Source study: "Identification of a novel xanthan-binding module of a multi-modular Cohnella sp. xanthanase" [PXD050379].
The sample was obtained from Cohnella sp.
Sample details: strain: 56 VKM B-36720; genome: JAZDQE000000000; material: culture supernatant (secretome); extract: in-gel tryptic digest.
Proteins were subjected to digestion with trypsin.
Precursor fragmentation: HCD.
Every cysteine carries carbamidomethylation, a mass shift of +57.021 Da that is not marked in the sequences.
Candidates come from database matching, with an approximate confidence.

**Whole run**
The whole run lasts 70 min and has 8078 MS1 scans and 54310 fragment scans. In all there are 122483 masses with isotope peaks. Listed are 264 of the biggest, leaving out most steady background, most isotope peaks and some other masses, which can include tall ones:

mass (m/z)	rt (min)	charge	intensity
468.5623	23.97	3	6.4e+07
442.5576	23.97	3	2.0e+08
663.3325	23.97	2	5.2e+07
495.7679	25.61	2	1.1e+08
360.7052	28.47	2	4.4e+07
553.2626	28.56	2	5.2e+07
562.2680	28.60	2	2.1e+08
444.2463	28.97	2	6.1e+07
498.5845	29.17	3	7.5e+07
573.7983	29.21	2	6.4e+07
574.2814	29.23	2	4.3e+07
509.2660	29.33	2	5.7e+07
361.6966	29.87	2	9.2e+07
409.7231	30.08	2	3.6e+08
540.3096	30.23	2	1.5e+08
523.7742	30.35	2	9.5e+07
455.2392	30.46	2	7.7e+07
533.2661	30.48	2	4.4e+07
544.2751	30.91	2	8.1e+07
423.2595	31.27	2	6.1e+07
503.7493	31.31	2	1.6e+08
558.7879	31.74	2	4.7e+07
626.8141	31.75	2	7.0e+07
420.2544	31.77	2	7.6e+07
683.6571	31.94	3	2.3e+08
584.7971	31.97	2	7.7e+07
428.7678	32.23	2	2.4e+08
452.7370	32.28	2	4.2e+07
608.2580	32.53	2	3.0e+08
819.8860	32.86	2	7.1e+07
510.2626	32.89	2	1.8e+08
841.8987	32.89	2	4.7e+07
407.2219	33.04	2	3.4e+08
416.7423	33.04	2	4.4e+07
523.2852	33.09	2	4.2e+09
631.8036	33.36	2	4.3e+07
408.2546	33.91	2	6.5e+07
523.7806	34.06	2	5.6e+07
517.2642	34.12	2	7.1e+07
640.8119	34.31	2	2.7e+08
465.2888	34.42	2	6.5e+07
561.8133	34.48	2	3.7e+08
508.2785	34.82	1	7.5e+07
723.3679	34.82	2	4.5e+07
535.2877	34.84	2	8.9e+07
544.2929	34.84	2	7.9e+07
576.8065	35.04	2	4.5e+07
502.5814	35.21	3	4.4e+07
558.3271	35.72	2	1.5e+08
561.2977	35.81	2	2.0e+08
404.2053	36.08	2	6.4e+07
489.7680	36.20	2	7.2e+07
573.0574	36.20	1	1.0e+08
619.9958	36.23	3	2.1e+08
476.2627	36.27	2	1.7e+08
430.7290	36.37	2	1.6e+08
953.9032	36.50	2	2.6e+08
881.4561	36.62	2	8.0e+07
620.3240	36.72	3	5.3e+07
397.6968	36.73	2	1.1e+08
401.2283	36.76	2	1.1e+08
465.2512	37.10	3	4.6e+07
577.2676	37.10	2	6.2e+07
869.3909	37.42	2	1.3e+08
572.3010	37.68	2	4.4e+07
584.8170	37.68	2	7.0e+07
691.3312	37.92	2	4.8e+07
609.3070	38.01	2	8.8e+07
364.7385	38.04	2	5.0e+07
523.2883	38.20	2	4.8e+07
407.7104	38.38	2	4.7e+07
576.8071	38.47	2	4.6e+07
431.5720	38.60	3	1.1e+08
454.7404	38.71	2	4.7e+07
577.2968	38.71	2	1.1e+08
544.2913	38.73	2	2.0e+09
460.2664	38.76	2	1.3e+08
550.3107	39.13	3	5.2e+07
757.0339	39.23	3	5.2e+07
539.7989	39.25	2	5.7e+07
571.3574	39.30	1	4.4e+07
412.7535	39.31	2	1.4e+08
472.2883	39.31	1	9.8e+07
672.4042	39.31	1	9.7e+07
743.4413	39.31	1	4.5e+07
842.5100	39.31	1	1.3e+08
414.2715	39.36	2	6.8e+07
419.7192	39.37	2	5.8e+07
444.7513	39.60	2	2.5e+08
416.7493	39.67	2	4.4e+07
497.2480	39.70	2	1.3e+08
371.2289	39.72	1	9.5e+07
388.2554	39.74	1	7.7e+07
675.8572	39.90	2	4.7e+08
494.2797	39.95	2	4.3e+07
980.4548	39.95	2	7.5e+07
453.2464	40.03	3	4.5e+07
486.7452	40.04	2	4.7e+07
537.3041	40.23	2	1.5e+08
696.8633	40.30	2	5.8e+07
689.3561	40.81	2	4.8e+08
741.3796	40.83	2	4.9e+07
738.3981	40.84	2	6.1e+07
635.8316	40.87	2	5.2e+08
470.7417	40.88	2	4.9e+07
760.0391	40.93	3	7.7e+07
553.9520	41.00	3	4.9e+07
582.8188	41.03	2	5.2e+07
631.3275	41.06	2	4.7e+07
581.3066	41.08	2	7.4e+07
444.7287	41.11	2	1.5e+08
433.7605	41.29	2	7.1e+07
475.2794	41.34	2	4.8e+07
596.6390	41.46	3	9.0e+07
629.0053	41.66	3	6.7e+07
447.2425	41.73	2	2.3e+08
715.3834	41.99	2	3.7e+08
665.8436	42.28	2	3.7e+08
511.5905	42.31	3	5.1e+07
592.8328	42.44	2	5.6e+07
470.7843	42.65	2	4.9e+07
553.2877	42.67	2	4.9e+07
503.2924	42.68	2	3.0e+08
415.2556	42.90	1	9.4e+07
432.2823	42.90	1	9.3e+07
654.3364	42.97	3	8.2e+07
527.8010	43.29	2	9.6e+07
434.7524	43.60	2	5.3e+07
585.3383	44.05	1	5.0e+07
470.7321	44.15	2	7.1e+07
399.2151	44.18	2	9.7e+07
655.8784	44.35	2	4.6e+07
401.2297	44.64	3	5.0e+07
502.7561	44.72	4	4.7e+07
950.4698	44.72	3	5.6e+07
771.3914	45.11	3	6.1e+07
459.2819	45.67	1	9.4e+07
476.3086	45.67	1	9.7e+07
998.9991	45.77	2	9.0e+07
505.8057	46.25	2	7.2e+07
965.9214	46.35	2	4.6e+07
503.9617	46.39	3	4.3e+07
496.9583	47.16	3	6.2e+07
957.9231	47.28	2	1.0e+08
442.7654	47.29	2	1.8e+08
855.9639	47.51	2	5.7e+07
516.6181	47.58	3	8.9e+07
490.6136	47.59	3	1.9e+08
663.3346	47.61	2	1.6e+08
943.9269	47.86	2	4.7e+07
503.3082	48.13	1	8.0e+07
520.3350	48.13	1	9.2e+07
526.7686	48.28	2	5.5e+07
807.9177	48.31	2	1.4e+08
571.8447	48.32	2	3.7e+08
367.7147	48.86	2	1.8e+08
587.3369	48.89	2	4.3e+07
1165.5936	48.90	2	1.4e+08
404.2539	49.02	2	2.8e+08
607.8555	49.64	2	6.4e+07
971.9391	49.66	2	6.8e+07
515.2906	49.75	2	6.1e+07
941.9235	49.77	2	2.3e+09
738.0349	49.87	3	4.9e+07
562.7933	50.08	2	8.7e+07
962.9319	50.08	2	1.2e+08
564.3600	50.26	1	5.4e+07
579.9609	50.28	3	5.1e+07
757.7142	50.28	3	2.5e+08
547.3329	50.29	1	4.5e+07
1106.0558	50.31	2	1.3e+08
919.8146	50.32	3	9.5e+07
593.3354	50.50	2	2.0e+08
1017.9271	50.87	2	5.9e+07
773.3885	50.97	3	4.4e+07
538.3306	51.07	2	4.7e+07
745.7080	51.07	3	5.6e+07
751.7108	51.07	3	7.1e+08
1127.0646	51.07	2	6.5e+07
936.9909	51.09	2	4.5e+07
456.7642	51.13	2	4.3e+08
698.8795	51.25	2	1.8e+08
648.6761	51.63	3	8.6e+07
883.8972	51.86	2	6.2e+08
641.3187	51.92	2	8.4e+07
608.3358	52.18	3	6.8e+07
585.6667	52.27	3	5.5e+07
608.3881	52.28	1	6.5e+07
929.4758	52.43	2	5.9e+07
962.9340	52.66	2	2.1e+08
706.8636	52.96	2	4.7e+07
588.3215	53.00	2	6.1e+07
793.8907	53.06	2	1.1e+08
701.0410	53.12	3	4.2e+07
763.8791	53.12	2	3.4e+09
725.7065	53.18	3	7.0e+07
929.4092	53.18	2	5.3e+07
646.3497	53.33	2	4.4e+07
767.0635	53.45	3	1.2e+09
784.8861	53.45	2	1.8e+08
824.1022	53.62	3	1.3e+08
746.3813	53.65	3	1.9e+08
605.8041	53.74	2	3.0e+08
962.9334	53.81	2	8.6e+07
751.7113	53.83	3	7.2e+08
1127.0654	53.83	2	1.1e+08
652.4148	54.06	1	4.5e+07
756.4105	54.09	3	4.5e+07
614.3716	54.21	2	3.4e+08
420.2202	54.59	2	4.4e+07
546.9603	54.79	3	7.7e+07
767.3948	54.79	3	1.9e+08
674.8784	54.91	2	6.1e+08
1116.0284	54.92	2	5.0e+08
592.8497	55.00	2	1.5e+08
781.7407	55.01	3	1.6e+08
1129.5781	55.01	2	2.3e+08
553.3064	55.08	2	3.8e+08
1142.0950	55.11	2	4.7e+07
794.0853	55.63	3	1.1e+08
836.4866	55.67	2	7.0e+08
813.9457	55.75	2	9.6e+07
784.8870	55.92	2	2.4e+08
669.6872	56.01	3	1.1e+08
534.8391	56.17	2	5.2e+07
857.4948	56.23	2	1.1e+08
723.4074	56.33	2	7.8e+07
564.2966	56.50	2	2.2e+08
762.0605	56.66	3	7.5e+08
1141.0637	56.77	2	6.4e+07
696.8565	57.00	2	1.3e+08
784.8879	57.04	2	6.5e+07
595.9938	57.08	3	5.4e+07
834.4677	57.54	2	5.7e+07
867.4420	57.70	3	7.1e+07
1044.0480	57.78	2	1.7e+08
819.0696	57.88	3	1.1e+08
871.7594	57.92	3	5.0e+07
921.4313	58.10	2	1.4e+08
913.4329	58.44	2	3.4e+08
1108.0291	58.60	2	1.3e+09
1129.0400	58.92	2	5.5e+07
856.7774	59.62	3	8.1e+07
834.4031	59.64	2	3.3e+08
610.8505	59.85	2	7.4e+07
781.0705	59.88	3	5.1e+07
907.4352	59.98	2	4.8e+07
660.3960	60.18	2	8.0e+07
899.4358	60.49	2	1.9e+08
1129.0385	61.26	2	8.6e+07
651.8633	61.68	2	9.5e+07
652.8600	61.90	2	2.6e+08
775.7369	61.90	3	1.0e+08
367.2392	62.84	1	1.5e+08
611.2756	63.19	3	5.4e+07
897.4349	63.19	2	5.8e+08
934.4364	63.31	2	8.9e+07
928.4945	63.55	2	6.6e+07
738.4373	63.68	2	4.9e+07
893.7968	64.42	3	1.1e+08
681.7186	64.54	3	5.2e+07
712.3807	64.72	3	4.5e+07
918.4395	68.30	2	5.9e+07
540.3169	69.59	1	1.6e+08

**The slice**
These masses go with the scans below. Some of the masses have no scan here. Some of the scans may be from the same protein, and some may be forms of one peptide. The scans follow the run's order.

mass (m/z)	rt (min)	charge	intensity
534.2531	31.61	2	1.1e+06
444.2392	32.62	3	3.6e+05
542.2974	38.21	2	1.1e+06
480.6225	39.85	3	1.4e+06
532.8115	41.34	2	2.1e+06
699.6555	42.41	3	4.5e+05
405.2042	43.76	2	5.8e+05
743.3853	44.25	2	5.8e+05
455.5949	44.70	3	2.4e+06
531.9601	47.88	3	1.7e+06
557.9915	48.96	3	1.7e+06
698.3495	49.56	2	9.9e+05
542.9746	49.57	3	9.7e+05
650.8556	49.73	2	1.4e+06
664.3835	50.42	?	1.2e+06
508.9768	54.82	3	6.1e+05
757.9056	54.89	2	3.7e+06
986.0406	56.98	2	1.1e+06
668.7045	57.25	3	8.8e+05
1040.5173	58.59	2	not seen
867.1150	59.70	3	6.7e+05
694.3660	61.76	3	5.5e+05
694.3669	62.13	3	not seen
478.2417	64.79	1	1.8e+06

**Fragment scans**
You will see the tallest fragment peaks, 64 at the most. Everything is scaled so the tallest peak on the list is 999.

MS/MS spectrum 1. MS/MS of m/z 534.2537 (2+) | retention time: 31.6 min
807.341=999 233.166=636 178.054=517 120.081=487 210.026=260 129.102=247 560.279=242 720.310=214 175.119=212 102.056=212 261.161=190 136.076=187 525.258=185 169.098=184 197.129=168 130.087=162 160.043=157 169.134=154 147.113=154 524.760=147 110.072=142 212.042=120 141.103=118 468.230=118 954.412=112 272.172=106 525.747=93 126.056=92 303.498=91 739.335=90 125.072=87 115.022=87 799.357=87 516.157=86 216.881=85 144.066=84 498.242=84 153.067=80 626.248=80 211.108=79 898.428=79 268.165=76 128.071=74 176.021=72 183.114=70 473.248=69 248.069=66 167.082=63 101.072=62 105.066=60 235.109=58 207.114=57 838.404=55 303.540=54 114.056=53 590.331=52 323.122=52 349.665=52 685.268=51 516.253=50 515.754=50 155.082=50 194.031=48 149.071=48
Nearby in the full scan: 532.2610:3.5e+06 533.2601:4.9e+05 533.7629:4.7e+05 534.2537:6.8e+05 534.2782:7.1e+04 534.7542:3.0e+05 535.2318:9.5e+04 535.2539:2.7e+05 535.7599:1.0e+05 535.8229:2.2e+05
Peak assignments:
* 175.119 = y1
* 272.172 = y2
* 473.248 = y4
* 560.279 = y5
* 720.310 = y6
* 807.341 = y7
* 954.412 = y8
* 261.161 = b2
* 233.166 = a2
* 120.081 = Imm-F
Call: LFSCSSNPR
Reliability: confident
Source protein: Ribose-phosphate pyrophosphokinase (prs, A0ABT6TRF6, Cohnella hashimotonis)

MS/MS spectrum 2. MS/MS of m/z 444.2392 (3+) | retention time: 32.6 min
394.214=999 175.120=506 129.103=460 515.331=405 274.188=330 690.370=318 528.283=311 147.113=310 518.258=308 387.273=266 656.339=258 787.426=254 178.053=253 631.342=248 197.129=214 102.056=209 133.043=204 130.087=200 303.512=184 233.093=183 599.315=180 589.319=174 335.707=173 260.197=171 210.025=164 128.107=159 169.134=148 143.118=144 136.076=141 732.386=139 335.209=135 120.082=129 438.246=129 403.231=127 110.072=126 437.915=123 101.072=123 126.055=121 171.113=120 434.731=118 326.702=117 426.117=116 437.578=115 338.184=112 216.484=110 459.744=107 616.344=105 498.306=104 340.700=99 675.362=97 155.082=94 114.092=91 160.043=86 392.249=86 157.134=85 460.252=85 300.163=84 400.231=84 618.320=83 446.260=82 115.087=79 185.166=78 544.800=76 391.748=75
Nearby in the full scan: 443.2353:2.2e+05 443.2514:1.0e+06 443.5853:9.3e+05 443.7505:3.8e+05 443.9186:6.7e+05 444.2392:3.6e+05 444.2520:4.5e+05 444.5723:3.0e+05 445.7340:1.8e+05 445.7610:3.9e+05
Peak assignments:
* 175.120 = y1
* 274.188 = y2
* 387.273 = y3
* 515.331 = y4
* 675.362 = y5
* 338.184 = y5²⁺
* 732.386 = y6
* 528.283 = b4
* 599.315 = b5
* 300.163 = b5²⁺
* 656.339 = b6
* 498.306 = y4-NH3
* 101.072 = Imm-Q
* 102.056 = Imm-E
* 133.043 = Imm-C(cam)
Call: RLEEAGCQIVR
Reliability: likely
Other possibilities: RLEEAGCQLVR (unlikely)
The I/L forms fit the peaks equally well.
Source protein: 4-hydroxy-3-methylbut-2-en-1-yl diphosphate synthase (flavodoxin) (ispG, A0ABT6TG76, Cohnella hashimotonis)
Probable second peptide in the scan: DRKPTVLDEVR (3+), giving b3 400.231, y3 403.231, y4 518.258, y5 631.342

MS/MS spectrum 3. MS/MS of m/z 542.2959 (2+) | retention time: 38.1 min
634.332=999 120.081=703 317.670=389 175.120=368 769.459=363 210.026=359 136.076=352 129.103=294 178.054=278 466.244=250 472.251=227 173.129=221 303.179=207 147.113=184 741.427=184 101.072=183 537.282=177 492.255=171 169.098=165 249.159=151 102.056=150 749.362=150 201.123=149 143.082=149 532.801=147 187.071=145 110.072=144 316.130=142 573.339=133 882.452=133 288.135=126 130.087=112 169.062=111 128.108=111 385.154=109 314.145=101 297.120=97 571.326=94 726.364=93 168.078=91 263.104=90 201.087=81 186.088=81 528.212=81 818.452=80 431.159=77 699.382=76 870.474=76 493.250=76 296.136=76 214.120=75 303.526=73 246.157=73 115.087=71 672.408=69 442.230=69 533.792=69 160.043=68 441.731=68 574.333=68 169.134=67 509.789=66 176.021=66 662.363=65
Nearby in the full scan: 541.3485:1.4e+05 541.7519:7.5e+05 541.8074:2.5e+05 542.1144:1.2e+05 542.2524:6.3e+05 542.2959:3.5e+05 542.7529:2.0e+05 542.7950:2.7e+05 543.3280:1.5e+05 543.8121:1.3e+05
Peak assignments:
* 175.120 = y1
* 246.157 = y2
* 472.251 = y4
* 571.326 = y5
* 741.427 = y7
* 870.474 = y8
* 143.082 = b2
* 214.120 = b3
* 115.087 = a2
* 102.056 = Imm-E
Call: AAAEGLVPEAR
Reliability: probable
Source protein: 1,4-dihydroxy-6-naphtoate synthase (mqnD, A0ABT6TKI1, Cohnella hashimotonis)

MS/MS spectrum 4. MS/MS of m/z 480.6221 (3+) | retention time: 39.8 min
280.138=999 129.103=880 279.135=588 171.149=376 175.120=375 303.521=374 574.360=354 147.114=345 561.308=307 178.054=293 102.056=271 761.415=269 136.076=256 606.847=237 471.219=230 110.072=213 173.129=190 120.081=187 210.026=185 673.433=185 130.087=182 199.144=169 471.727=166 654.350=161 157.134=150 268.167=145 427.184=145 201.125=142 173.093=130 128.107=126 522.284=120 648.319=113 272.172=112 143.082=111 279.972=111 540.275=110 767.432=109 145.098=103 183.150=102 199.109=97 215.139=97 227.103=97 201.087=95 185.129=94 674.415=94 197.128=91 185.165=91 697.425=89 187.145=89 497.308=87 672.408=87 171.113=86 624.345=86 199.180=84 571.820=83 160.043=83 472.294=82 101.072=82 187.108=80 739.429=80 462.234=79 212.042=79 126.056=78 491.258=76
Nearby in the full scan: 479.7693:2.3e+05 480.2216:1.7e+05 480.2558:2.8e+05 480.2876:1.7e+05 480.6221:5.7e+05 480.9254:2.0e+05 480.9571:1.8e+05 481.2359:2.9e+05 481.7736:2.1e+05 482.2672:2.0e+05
Peak assignments:
* 147.114 = y1
* 574.360 = y5
* 673.433 = y6
* 606.847 = y11²⁺
* 654.350 = b6
* 767.432 = b7
* 129.103 = y1-H2O
* 130.087 = y1-NH3
* 102.056 = Imm-E
Call: KVPEAELVGELKK
Reliability: probable
Source protein: 4-hydroxy-3-methylbut-2-en-1-yl diphosphate synthase (flavodoxin) (ispG, A0ABT6TG76, Cohnella hashimotonis)

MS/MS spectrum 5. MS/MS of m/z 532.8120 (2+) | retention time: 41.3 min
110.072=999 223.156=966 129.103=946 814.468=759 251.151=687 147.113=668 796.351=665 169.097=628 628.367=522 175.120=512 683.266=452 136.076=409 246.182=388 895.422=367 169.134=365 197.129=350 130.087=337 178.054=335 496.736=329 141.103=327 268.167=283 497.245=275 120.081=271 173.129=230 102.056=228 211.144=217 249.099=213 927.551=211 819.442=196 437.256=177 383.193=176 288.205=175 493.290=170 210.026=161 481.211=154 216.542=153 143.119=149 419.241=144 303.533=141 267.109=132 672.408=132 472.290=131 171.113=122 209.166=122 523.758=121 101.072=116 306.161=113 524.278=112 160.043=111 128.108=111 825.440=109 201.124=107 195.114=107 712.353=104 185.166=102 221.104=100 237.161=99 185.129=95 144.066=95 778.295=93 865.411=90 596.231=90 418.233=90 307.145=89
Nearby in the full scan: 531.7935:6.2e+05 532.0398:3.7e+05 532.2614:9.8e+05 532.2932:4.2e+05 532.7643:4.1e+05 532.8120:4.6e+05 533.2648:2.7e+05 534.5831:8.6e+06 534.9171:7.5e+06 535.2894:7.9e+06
Peak assignments:
* 147.113 = y1
* 246.182 = y2
* 418.233 = y4
* 628.367 = y6
* 814.468 = y8
* 927.551 = y9
* 251.151 = b2
* 437.256 = b4
* 819.442 = b8
* 129.103 = y1-H2O
* 130.087 = y1-NH3
* 419.241 = b4-H2O
* 223.156 = a2
* 268.167 = int(PLG)
* 383.193 = int(PLGD)
* 110.072 = Imm-H
Call: HISVPLGDVK
Reliability: confident
Source protein: Ribose-phosphate pyrophosphokinase (prs, A0ABT6TRF6, Cohnella hashimotonis)

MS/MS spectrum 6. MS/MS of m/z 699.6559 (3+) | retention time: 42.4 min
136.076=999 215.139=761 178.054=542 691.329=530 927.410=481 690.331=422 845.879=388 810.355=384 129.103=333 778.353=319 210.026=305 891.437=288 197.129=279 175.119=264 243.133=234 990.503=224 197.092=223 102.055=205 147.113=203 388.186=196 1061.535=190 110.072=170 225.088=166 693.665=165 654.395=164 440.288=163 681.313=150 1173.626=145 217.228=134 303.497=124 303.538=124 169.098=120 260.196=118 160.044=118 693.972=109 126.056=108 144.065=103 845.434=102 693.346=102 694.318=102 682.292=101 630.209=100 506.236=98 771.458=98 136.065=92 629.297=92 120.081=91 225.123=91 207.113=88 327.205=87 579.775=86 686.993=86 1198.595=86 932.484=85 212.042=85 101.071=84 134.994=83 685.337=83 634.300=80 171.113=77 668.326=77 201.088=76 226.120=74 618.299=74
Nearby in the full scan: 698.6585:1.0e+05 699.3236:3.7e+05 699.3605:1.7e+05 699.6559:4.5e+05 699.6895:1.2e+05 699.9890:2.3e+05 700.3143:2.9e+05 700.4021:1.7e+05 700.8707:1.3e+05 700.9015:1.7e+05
Peak assignments:
* 175.119 = y1
* 506.236 = y4
* 634.300 = y5
* 778.353 = y7
* 891.437 = y8
* 990.503 = y9
* 1061.535 = y10
* 1198.595 = y11
* 810.355 = y14²⁺
* 845.879 = y15²⁺
* 927.410 = y16²⁺
* 243.133 = b2
* 225.123 = b2-H2O
* 388.186 = b3-H2O
* 694.318 = b12-H2O²⁺
* 102.055 = a1
* 215.139 = a2
* 171.113 = int(AV)
* 101.071 = Imm-Q
* 110.072 = Imm-H
* 136.076 = Imm-Y
Call: EIYACCTHAVLSGQAMER isolated at M+1
Reliability: confident
Source protein: Ribose-phosphate pyrophosphokinase (prs, A0ABT6TRF6, Cohnella hashimotonis)

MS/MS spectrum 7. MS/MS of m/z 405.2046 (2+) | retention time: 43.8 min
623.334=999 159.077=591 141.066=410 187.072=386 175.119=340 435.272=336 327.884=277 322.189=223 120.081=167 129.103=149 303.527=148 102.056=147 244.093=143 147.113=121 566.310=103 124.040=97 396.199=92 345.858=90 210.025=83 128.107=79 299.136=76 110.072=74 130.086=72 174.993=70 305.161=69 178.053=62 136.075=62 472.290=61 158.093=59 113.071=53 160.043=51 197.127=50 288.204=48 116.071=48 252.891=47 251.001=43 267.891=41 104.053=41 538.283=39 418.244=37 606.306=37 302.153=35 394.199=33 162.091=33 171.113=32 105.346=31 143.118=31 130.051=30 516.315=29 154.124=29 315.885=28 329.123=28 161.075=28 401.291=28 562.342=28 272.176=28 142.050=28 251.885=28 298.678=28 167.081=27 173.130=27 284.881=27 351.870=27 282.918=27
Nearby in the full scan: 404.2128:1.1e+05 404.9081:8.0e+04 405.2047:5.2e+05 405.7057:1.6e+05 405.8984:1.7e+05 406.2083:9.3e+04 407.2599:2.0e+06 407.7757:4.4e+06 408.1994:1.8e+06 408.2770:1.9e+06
Peak assignments:
* 175.119 = y1
* 322.189 = y2
* 435.272 = y3
* 566.310 = y4
* 623.334 = y5
* 187.072 = b2
* 244.093 = b3
* 158.093 = y1-NH3
* 305.161 = y2-NH3
* 418.244 = y3-NH3
* 606.306 = y5-NH3
* 159.077 = a2
* 396.199 = precursor-H2O²⁺
* 302.153 = int(GML)
* 102.056 = Imm-E
* 104.053 = Imm-M
* 120.081 = Imm-F
Call: GEGMLFR
Reliability: probable
Source protein: 4-hydroxy-3-methylbut-2-en-1-yl diphosphate synthase (flavodoxin) (ispG, A0ABT6TG76, Cohnella hashimotonis)

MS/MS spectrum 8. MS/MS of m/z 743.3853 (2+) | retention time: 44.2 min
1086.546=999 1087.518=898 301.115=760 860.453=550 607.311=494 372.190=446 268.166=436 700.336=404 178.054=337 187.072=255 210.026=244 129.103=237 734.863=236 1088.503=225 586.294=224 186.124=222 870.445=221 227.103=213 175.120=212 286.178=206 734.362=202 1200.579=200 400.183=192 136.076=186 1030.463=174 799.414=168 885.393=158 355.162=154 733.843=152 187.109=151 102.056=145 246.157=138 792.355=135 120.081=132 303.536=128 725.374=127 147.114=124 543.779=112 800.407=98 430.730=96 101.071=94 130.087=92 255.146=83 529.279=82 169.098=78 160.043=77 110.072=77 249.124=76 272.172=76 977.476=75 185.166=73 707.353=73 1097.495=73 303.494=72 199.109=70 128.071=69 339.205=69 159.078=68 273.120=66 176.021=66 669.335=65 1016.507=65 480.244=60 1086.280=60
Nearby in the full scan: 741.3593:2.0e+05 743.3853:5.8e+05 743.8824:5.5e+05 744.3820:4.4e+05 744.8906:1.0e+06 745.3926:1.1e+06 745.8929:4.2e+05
Peak assignments:
* 175.120 = y1
* 246.157 = y2
* 529.279 = y5
* 586.294 = y6
* 700.336 = y7
* 799.414 = y8
* 870.445 = y9
* 1030.463 = y10
* 1200.579 = y12
* 187.109 = b2
* 286.178 = b3
* 169.098 = b2-H2O
* 268.166 = b3-H2O
* 669.335 = b7-H2O
* 734.362 = precursor-H2O²⁺
* 734.863 = precursor-NH3²⁺
* 355.162 = int(PGEA)
* 102.056 = Imm-E
Call: VSVLGCAVNGPGEAR
Reliability: confident
Source protein: 4-hydroxy-3-methylbut-2-en-1-yl diphosphate synthase (flavodoxin) (ispG, A0ABT6TG76, Cohnella hashimotonis)

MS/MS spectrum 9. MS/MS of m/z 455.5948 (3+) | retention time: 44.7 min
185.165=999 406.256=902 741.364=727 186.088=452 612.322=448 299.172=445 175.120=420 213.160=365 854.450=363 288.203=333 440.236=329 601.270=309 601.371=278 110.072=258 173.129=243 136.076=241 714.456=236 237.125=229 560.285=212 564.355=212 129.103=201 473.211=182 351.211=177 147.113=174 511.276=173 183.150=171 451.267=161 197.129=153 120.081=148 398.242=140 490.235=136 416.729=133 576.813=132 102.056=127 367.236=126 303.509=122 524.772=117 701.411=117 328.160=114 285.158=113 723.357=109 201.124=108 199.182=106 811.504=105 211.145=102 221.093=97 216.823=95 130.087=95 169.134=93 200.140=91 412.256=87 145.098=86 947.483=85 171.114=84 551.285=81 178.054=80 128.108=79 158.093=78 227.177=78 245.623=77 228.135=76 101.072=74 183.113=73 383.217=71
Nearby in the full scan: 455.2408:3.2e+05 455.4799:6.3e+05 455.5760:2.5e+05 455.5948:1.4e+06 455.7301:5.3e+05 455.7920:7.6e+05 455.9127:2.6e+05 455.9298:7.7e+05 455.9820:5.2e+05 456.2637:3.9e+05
Peak assignments:
* 175.120 = y1
* 383.217 = y3
* 440.236 = y4
* 511.276 = y5
* 612.322 = y6
* 741.364 = y7
* 854.450 = y8
* 576.813 = y11²⁺
* 213.160 = b2
* 398.242 = b4
* 158.093 = y1-NH3
* 723.357 = y7-H2O
* 185.165 = a2
* 285.158 = int(VAN)
* 299.172 = int(ANL)
* 412.256 = int(ANLI)
* 102.056 = Imm-E
* 110.072 = Imm-H
Call: LVANLIETAGAHR
Reliability: confident
Source protein: Ribose-phosphate pyrophosphokinase (prs, A0ABT6TRF6, Cohnella hashimotonis)
Probable second peptide in the scan: SRNDQVATDMHLYLR (4+), giving y2 288.203, y3 451.267, b4 473.211, y4 564.355, b5 601.270, y5 701.411, y7 947.483

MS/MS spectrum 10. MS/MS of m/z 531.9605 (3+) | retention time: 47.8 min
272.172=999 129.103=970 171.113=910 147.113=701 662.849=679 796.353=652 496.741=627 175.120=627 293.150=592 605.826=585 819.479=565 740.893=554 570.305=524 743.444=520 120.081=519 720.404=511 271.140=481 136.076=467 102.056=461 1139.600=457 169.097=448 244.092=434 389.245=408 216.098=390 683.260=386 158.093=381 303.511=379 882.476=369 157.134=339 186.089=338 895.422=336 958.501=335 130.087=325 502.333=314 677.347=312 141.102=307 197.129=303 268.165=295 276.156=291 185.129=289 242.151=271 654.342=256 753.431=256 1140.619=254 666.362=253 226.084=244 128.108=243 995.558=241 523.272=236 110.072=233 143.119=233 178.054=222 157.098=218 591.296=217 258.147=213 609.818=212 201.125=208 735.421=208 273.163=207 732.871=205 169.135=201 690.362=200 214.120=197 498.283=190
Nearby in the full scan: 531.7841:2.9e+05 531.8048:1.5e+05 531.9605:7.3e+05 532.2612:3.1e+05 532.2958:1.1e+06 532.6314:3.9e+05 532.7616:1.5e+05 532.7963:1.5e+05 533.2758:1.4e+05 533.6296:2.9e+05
Peak assignments:
* 147.113 = y1
* 276.156 = y2
* 389.245 = y3
* 502.333 = y4
* 753.431 = y6
* 882.476 = y7
* 995.558 = y8
* 498.283 = y8²⁺
* 1139.600 = y10
* 570.305 = y10²⁺
* 605.826 = y11²⁺
* 662.849 = y12²⁺
* 740.893 = y14²⁺
* 171.113 = b2
* 129.103 = y1-H2O
* 130.087 = y1-NH3
* 258.147 = y2-H2O
* 735.421 = y6-H2O
* 654.342 = y12-NH3²⁺
* 143.119 = a2
* 216.098 = int(AGS)
* 271.140 = int(GVN)
* 102.056 = Imm-E
* 110.072 = Imm-H
Call: IGVNAGSLENHLLEK
Reliability: confident
Source protein: 4-hydroxy-3-methylbut-2-en-1-yl diphosphate synthase (flavodoxin) (ispG, A0ABT6TG76, Cohnella hashimotonis)

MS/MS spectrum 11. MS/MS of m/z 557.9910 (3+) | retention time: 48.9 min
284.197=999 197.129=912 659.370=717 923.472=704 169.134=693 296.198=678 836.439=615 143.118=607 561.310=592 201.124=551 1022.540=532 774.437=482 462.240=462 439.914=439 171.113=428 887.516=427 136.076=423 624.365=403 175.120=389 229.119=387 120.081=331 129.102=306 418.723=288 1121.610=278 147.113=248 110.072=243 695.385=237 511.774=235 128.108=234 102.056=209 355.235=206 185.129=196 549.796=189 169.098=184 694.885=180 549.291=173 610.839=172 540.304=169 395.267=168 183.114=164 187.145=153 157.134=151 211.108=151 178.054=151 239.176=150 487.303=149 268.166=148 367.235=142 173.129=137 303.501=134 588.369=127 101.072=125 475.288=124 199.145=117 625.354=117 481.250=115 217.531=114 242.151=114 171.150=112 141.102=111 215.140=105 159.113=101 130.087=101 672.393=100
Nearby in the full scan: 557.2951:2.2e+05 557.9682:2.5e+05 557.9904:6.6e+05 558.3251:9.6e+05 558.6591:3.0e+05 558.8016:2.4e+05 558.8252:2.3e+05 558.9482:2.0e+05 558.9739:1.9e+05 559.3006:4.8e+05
Peak assignments:
* 175.120 = y1
* 487.303 = y5
* 624.365 = y6
* 836.439 = y8
* 418.723 = y8²⁺
* 923.472 = y9
* 462.240 = y9²⁺
* 1022.540 = y10
* 511.774 = y10²⁺
* 1121.610 = y11
* 561.310 = y11²⁺
* 610.839 = y12²⁺
* 659.370 = y13²⁺
* 694.885 = y14²⁺
* 171.113 = b2
* 284.197 = b3
* 355.235 = b4
* 143.118 = a2
* 141.102 = int(AP-CO)
* 157.134 = int(IA-CO)
* 169.098 = int(AP)
* 169.134 = int(PV-CO)
* 171.150 = int(VV-CO)
* 185.129 = int(IA)
* 197.129 = int(PV)
* 199.145 = int(VV)
* 268.166 = int(APV)
* 296.198 = int(PVV)
* 367.235 = int(APVV)
* 395.267 = int(LIAP)
* 110.072 = Imm-H
* 695.385 = y14²⁺ M+1
Call: GLIAPVVVSPDHGGVVR
Reliability: confident
Source protein: Ribose-phosphate pyrophosphokinase (prs, A0ABT6TRF6, Cohnella hashimotonis)

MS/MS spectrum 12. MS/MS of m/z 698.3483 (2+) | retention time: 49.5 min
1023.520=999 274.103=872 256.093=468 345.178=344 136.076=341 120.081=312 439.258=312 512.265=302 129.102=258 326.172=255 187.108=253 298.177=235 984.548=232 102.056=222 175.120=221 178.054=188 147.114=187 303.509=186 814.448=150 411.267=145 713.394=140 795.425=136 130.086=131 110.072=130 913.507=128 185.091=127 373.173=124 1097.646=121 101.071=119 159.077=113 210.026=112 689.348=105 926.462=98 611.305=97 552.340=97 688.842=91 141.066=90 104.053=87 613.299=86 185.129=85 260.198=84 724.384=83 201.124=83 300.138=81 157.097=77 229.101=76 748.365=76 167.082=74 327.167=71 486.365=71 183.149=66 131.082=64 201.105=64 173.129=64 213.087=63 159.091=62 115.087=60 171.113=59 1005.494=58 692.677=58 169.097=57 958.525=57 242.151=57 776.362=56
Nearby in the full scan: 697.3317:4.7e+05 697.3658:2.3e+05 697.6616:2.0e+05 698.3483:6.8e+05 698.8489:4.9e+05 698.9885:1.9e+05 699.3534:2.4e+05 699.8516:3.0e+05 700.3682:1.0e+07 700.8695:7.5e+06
Peak assignments:
* 147.114 = y1
* 611.305 = y5
* 724.384 = y6
* 795.425 = y7
* 926.462 = y8
* 1023.520 = y9
* 512.265 = y9²⁺
* 159.077 = b2
* 274.103 = b3
* 373.173 = b4
* 129.102 = y1-H2O
* 130.086 = y1-NH3
* 141.066 = b2-H2O
* 256.093 = b3-H2O
* 131.082 = a2
* 345.178 = a4
* 185.129 = int(AI)
* 201.105 = int(PM-CO)
* 229.101 = int(PM)
* 300.138 = int(PMA)
* 613.299 = int(PMAIEA)
* 102.056 = Imm-E
* 104.053 = Imm-M
* 136.076 = Imm-Y
Call: ASDVPMAIEAYTK
Reliability: confident
Source protein: 4-hydroxy-3-methylbut-2-en-1-yl diphosphate synthase (flavodoxin) (ispG, A0ABT6TG76, Cohnella hashimotonis)

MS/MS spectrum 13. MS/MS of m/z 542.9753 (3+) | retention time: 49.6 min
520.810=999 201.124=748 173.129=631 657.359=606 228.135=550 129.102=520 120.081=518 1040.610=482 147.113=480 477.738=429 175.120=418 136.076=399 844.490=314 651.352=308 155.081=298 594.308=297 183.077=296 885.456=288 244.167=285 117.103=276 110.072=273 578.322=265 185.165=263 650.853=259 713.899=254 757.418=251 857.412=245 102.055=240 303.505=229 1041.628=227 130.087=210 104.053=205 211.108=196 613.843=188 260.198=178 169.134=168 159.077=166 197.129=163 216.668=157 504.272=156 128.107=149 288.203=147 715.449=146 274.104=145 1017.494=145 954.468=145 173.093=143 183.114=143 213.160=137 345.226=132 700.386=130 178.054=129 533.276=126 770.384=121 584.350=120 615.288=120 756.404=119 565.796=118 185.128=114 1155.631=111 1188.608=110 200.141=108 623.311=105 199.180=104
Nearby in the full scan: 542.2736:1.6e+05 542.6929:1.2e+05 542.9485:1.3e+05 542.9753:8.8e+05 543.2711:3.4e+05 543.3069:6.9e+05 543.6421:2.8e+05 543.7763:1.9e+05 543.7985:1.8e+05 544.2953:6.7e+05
Peak assignments:
* 175.120 = y1
* 345.226 = y3
* 715.449 = y6
* 844.490 = y7
* 1040.610 = y9
* 520.810 = y9²⁺
* 1155.631 = y10
* 578.322 = y10²⁺
* 613.843 = y11²⁺
* 657.359 = y12²⁺
* 713.899 = y13²⁺
* 757.418 = y14²⁺
* 201.124 = b2
* 183.114 = b2-H2O
* 173.129 = a2
* 274.104 = int(SAD)
* 102.055 = Imm-E
Call: ISLSADPVEEIKVAR
Reliability: confident
Source protein: 4-hydroxy-3-methylbut-2-en-1-yl diphosphate synthase (flavodoxin) (ispG, A0ABT6TG76, Cohnella hashimotonis)

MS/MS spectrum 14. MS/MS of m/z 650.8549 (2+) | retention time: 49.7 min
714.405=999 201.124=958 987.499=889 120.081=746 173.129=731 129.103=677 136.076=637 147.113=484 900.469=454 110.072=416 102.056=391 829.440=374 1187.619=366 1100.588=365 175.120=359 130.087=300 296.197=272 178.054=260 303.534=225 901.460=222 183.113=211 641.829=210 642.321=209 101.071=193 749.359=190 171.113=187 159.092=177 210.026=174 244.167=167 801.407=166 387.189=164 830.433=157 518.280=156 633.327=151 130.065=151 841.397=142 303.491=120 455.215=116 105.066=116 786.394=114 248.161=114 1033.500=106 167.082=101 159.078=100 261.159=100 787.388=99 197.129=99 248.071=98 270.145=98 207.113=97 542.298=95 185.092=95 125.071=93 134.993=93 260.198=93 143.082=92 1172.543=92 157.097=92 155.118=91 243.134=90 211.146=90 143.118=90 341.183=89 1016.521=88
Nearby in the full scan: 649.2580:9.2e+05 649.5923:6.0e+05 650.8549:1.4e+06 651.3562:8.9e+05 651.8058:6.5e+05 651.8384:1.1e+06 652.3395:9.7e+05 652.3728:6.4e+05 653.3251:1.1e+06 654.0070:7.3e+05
Compared with scan 13, this peptide measures about 326.21 Da lighter. Recurring here: scan 13's b2. Shifted by that mass: that scan's y7 to 518.280 (y4 here), y9 to 714.405 (y6 here), y10 to 829.440 (y7 here).
Peak assignments:
* 147.113 = y1
* 260.198 = y2
* 518.280 = y4
* 714.405 = y6
* 829.440 = y7
* 900.469 = y8
* 987.499 = y9
* 1100.588 = y10
* 1187.619 = y11
* 201.124 = b2
* 129.103 = y1-H2O
* 130.087 = y1-NH3
* 183.113 = b2-H2O
* 296.197 = b3-H2O
* 173.129 = a2
* 159.078 = int(SA)
* 197.129 = int(PV)
* 243.134 = int(EI)
* 387.189 = int(LSAD)
* 455.215 = int(PVEE)
* 102.056 = Imm-E
Call: ISLSADPVEEIK
Reliability: confident
Source protein: 4-hydroxy-3-methylbut-2-en-1-yl diphosphate synthase (flavodoxin) (ispG, A0ABT6TG76, Cohnella hashimotonis)

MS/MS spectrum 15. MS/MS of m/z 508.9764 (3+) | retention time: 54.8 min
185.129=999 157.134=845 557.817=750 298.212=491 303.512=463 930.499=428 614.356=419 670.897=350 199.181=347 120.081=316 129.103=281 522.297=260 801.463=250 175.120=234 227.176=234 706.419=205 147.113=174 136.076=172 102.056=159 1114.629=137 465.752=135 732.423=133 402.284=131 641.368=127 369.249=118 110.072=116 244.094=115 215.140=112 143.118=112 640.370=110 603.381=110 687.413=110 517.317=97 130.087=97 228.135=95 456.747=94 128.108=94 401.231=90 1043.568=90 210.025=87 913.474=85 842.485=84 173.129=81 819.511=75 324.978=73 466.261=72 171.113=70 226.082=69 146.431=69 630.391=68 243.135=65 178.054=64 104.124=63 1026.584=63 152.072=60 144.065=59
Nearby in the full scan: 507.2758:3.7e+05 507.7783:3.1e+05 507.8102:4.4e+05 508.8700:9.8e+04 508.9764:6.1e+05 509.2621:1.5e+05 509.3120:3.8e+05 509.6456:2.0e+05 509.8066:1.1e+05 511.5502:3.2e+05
Peak assignments:
* 175.120 = y1
* 402.284 = y3
* 517.317 = y4
* 630.391 = y5
* 687.413 = y6
* 801.463 = y7
* 401.231 = y7²⁺
* 930.499 = y8
* 465.752 = y8²⁺
* 1043.568 = y9
* 522.297 = y9²⁺
* 1114.629 = y10
* 557.817 = y10²⁺
* 614.356 = y11²⁺
* 670.897 = y12²⁺
* 706.419 = y13²⁺
* 185.129 = b2
* 298.212 = b3
* 913.474 = y8-NH3
* 456.747 = y8-H2O²⁺
* 157.134 = a2
* 143.118 = int(GI-CO)
* 171.113 = int(GI)
* 199.181 = int(LL-CO)
* 215.140 = int(IE-CO)
* 226.082 = int(EN-H2O)
* 227.176 = int(LL)
* 243.135 = int(IE)
* 244.094 = int(EN)
* 369.249 = int(ALLA)
* 102.056 = Imm-E
Call: LALLAIENGIDKVR
Reliability: confident
Source protein: 4-hydroxy-3-methylbut-2-en-1-yl diphosphate synthase (flavodoxin) (ispG, A0ABT6TG76, Cohnella hashimotonis)

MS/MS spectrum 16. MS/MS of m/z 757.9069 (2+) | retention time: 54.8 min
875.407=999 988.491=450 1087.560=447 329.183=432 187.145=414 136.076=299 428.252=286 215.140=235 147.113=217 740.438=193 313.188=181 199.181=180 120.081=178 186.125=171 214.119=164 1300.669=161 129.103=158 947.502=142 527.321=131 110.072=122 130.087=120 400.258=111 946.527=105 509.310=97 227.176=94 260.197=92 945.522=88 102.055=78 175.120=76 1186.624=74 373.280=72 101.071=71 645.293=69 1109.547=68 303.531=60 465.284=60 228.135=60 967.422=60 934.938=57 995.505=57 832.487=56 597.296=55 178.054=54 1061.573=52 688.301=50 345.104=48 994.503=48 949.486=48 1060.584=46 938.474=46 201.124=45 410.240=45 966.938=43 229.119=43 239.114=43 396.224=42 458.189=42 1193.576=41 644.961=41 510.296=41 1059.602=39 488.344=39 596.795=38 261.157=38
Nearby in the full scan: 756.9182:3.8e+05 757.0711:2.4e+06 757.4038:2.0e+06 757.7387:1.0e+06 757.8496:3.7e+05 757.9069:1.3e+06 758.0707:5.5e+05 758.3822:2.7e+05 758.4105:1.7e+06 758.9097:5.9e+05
Peak assignments:
* 175.120 = y1
* 875.407 = y7
* 988.491 = y8
* 1087.560 = y9
* 1186.624 = y10
* 1300.669 = y11
* 215.140 = b2
* 329.183 = b3
* 428.252 = b4
* 527.321 = b5
* 410.240 = b4-H2O
* 509.310 = b5-H2O
* 510.296 = b5-NH3
* 187.145 = a2
* 400.258 = a4
* 186.125 = int(NV-CO)
* 214.119 = int(NV)
* 228.135 = int(IN)
* 313.188 = int(NVV)
* 136.076 = Imm-Y
Call: TINVVIPYYGYGR
Reliability: confident
Source protein: Ribose-phosphate pyrophosphokinase (prs, A0ABT6TRF6, Cohnella hashimotonis)

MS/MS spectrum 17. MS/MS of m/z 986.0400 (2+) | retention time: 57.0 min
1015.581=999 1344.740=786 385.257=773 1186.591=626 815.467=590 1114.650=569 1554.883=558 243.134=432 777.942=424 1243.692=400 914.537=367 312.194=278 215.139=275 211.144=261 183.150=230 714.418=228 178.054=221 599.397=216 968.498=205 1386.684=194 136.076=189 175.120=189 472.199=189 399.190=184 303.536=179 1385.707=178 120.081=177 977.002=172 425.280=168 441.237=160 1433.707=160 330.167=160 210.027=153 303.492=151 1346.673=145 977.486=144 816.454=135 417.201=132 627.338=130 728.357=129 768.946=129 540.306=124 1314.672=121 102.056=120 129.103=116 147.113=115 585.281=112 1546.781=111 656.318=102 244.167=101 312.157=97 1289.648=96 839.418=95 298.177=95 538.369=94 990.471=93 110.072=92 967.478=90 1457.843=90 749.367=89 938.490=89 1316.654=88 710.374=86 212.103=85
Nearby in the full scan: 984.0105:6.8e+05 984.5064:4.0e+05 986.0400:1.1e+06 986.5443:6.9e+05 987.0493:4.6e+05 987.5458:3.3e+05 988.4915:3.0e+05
Peak assignments: -
Call: not identified

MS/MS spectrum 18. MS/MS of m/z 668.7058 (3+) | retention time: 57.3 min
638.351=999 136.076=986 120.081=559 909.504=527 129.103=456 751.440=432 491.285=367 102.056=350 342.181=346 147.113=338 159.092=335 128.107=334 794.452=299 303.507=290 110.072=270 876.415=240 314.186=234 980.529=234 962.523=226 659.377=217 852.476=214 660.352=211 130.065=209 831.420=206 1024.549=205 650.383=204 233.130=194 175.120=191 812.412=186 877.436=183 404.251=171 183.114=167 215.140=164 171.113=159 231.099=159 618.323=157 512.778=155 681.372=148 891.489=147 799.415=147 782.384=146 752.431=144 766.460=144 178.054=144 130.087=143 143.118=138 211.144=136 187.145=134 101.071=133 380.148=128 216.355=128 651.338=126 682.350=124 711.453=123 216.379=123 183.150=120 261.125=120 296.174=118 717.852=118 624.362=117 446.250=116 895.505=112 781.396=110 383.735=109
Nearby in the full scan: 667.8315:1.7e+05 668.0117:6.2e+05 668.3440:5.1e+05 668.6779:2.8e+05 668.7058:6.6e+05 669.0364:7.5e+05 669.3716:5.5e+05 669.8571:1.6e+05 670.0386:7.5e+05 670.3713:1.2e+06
Peak assignments:
* 147.113 = y1
* 404.251 = y4
* 491.285 = y5
* 638.351 = y6
* 751.440 = y7
* 852.476 = y8
* 909.504 = y9
* 261.125 = b2
* 681.372 = b6
* 794.452 = b7
* 895.505 = b8
* 1024.549 = b9
* 512.778 = b9²⁺
* 129.103 = y1-H2O
* 130.087 = y1-NH3
* 891.489 = y9-H2O
* 446.250 = y9-H2O²⁺
* 962.523 = y10-H2O
* 618.323 = b12-H2O²⁺
* 233.130 = a2
* 766.460 = a7
* 143.118 = int(LG-CO)
* 171.113 = int(LG)
* 183.150 = int(PL-CO)
* 187.145 = int(IT-CO)
* 211.144 = int(PL)
* 215.140 = int(IT)
* 231.099 = int(TE)
* 102.056 = Imm-E
* 110.072 = Imm-H
* 120.081 = Imm-F
* 136.076 = Imm-Y
Call: YPLHLGITEAGTLFSGTVK
Reliability: probable
Source protein: 4-hydroxy-3-methylbut-2-en-1-yl diphosphate synthase (flavodoxin) (ispG, A0ABT6TG76, Cohnella hashimotonis)

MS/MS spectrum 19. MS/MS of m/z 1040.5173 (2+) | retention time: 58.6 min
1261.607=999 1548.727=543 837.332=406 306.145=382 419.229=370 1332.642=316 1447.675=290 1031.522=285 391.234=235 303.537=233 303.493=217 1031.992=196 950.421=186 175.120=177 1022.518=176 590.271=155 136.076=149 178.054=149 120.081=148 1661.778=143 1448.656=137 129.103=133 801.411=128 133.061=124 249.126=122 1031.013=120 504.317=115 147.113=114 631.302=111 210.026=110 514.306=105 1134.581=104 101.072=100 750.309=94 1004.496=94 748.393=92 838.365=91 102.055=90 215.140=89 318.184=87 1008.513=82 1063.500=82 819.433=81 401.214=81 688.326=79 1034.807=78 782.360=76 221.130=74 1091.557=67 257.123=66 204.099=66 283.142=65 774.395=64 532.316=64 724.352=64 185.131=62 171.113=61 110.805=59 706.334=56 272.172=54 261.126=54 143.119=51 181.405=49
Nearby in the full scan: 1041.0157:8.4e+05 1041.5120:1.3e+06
Peak assignments:
* 175.120 = y1
* 590.271 = y5
* 750.309 = y6
* 837.332 = y7
* 950.421 = y8
* 1063.500 = y9
* 1261.607 = y11
* 631.302 = y11²⁺
* 1332.642 = y12
* 1447.675 = y13
* 724.352 = y13²⁺
* 1548.727 = y14
* 1661.778 = y15
* 249.126 = b2
* 306.145 = b3
* 419.229 = b4
* 532.316 = b5
* 748.393 = b7
* 819.433 = b8
* 401.214 = b4-H2O
* 514.306 = b5-H2O
* 801.411 = b8-H2O
* 221.130 = a2
* 391.234 = a4
* 504.317 = a5
* 1031.522 = precursor-H2O²⁺
* 1031.992 = precursor-NH3²⁺
* 143.119 = int(GL-CO)
* 171.113 = int(GL)
* 215.140 = int(IT)
* 318.184 = int(FGL)
* 120.081 = Imm-F
Call: TFGLITDAPTLISCPTCGR
Reliability: confident
Source protein: 4-hydroxy-3-methylbut-2-en-1-yl diphosphate synthase (flavodoxin) (ispG, A0ABT6TG76, Cohnella hashimotonis)

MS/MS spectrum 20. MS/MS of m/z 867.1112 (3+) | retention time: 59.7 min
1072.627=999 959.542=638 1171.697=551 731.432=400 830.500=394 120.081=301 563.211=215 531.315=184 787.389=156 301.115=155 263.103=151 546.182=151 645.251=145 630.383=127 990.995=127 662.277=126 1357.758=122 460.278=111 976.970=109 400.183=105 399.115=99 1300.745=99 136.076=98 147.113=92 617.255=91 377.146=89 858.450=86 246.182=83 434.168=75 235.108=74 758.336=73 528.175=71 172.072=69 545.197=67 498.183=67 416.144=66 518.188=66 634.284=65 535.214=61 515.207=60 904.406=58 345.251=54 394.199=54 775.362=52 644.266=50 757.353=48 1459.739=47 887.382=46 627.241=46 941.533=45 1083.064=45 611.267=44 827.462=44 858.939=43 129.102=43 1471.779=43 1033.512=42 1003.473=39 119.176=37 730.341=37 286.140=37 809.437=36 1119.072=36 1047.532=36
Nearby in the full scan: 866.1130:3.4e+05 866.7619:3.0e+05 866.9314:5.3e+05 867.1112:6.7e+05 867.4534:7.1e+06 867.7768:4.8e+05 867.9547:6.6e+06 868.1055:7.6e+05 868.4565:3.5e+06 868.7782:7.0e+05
Peak assignments: -
Call: no peptide assigned

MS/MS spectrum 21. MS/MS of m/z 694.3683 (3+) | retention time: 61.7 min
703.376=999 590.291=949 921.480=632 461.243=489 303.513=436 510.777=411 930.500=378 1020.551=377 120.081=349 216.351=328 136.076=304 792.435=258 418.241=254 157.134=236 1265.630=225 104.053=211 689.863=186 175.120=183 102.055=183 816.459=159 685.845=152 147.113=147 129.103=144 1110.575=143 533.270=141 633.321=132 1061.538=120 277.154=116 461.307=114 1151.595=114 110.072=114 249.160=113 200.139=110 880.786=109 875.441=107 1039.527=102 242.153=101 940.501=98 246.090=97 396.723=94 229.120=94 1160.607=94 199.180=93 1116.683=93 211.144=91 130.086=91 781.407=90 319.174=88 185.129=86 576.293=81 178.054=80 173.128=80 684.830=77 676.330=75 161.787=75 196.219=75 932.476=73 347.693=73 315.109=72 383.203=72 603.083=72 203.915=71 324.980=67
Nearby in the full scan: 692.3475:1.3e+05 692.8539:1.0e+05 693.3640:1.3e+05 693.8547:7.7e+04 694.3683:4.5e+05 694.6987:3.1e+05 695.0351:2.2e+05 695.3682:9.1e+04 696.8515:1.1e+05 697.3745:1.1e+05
Peak assignments:
* 175.120 = y1
* 319.174 = y3
* 418.241 = y4
* 533.270 = y5
* 590.291 = y6
* 703.376 = y7
* 816.459 = y8
* 930.500 = y9
* 1061.538 = y10
* 1160.607 = y11
* 383.203 = b3
* 792.435 = b7
* 396.723 = b7²⁺
* 921.480 = b8
* 461.243 = b8²⁺
* 1020.551 = b9
* 510.777 = b9²⁺
* 1151.595 = b10
* 576.293 = b10²⁺
* 1265.630 = b11
* 633.321 = b11²⁺
* 689.863 = b12²⁺
* 229.120 = int(VE)
* 246.090 = int(MN)
* 102.055 = Imm-E
* 104.053 = Imm-M
Call: RPEPNVVEVMNIIGDVSGR
Reliability: confident
Source protein: Ribose-phosphate pyrophosphokinase (prs, A0ABT6TRF6, Cohnella hashimotonis)

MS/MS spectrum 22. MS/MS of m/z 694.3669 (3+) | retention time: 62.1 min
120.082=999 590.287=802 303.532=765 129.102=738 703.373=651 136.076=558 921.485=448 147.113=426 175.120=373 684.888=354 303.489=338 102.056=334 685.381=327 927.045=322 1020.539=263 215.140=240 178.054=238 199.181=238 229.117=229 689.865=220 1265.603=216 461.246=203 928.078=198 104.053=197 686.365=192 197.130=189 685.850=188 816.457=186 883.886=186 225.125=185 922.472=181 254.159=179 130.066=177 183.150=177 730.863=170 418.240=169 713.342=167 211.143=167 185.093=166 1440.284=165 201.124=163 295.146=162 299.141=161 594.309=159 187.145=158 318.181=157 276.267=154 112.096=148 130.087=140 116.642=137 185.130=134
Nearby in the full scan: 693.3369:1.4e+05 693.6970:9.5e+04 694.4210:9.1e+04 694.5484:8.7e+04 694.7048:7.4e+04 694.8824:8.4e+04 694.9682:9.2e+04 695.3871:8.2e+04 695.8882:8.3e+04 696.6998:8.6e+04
The same precursor as scan 21 and at about the same time. Recurring here: scan 21's b8²⁺, b9, b12²⁺, y1, y4, y6, y7 and y8.
Peak assignments:
* 175.120 = y1
* 418.240 = y4
* 590.287 = y6
* 703.373 = y7
* 816.457 = y8
* 254.159 = b2
* 594.309 = b5
* 921.485 = b8
* 461.246 = b8²⁺
* 1020.539 = b9
* 689.865 = b12²⁺
* 685.850 = y13-H2O²⁺
* 102.056 = Imm-E
* 104.053 = Imm-M
Call: RPEPNVVEVMNIIGDVSGR
Reliability: confident
Source protein: Ribose-phosphate pyrophosphokinase (prs, A0ABT6TRF6, Cohnella hashimotonis)

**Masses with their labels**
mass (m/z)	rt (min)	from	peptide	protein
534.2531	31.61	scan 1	LFSCSSNPR	prs
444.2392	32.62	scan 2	RLEEAGCQIVR (I or L uncertain)	ispG
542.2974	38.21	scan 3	AAAEGLVPEAR	mqnD
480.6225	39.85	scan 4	KVPEAELVGELKK	ispG
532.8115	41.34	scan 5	HISVPLGDVK	prs
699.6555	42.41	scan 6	EIYACCTHAVLSGQAMER isolated at M+1	prs
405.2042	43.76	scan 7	GEGMLFR	ispG
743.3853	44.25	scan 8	VSVLGCAVNGPGEAR	ispG
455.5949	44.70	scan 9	LVANLIETAGAHR	prs
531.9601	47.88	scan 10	IGVNAGSLENHLLEK	ispG
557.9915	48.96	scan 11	GLIAPVVVSPDHGGVVR	prs
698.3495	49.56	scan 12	ASDVPMAIEAYTK	ispG
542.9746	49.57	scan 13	ISLSADPVEEIKVAR	ispG
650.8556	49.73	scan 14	ISLSADPVEEIK	ispG
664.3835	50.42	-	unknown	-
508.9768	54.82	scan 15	LALLAIENGIDKVR	ispG
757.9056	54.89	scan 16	TINVVIPYYGYGR	prs
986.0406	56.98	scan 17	unknown	-
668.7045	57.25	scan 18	YPLHLGITEAGTLFSGTVK	ispG
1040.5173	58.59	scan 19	TFGLITDAPTLISCPTCGR	ispG
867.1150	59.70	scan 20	unknown	-
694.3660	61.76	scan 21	RPEPNVVEVMNIIGDVSGR	prs
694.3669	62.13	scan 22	RPEPNVVEVMNIIGDVSGR	prs
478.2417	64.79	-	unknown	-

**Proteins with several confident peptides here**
- Scans 1, 5, 6, 9, 11, 16, 21 and 22: 7 peptides of Ribose-phosphate pyrophosphokinase (prs, A0ABT6TRF6, Cohnella hashimotonis). These scans cover residues 10-18, 26-35, 88-100, 115-127, 163-179, 198-216 and 245-262 of its 318 residues.
- Scans 2, 4, 7, 8, 10, 12, 13, 14, 15, 18 and 19: 11 peptides of 4-hydroxy-3-methylbut-2-en-1-yl diphosphate synthase (flavodoxin) (ispG, A0ABT6TG76, Cohnella hashimotonis). These scans cover residues 45-55, 88-101, 129-143, 177-189, 196-214, 233-247, 252-270, 295-309, 320-326 and 333-345 of its 379 residues.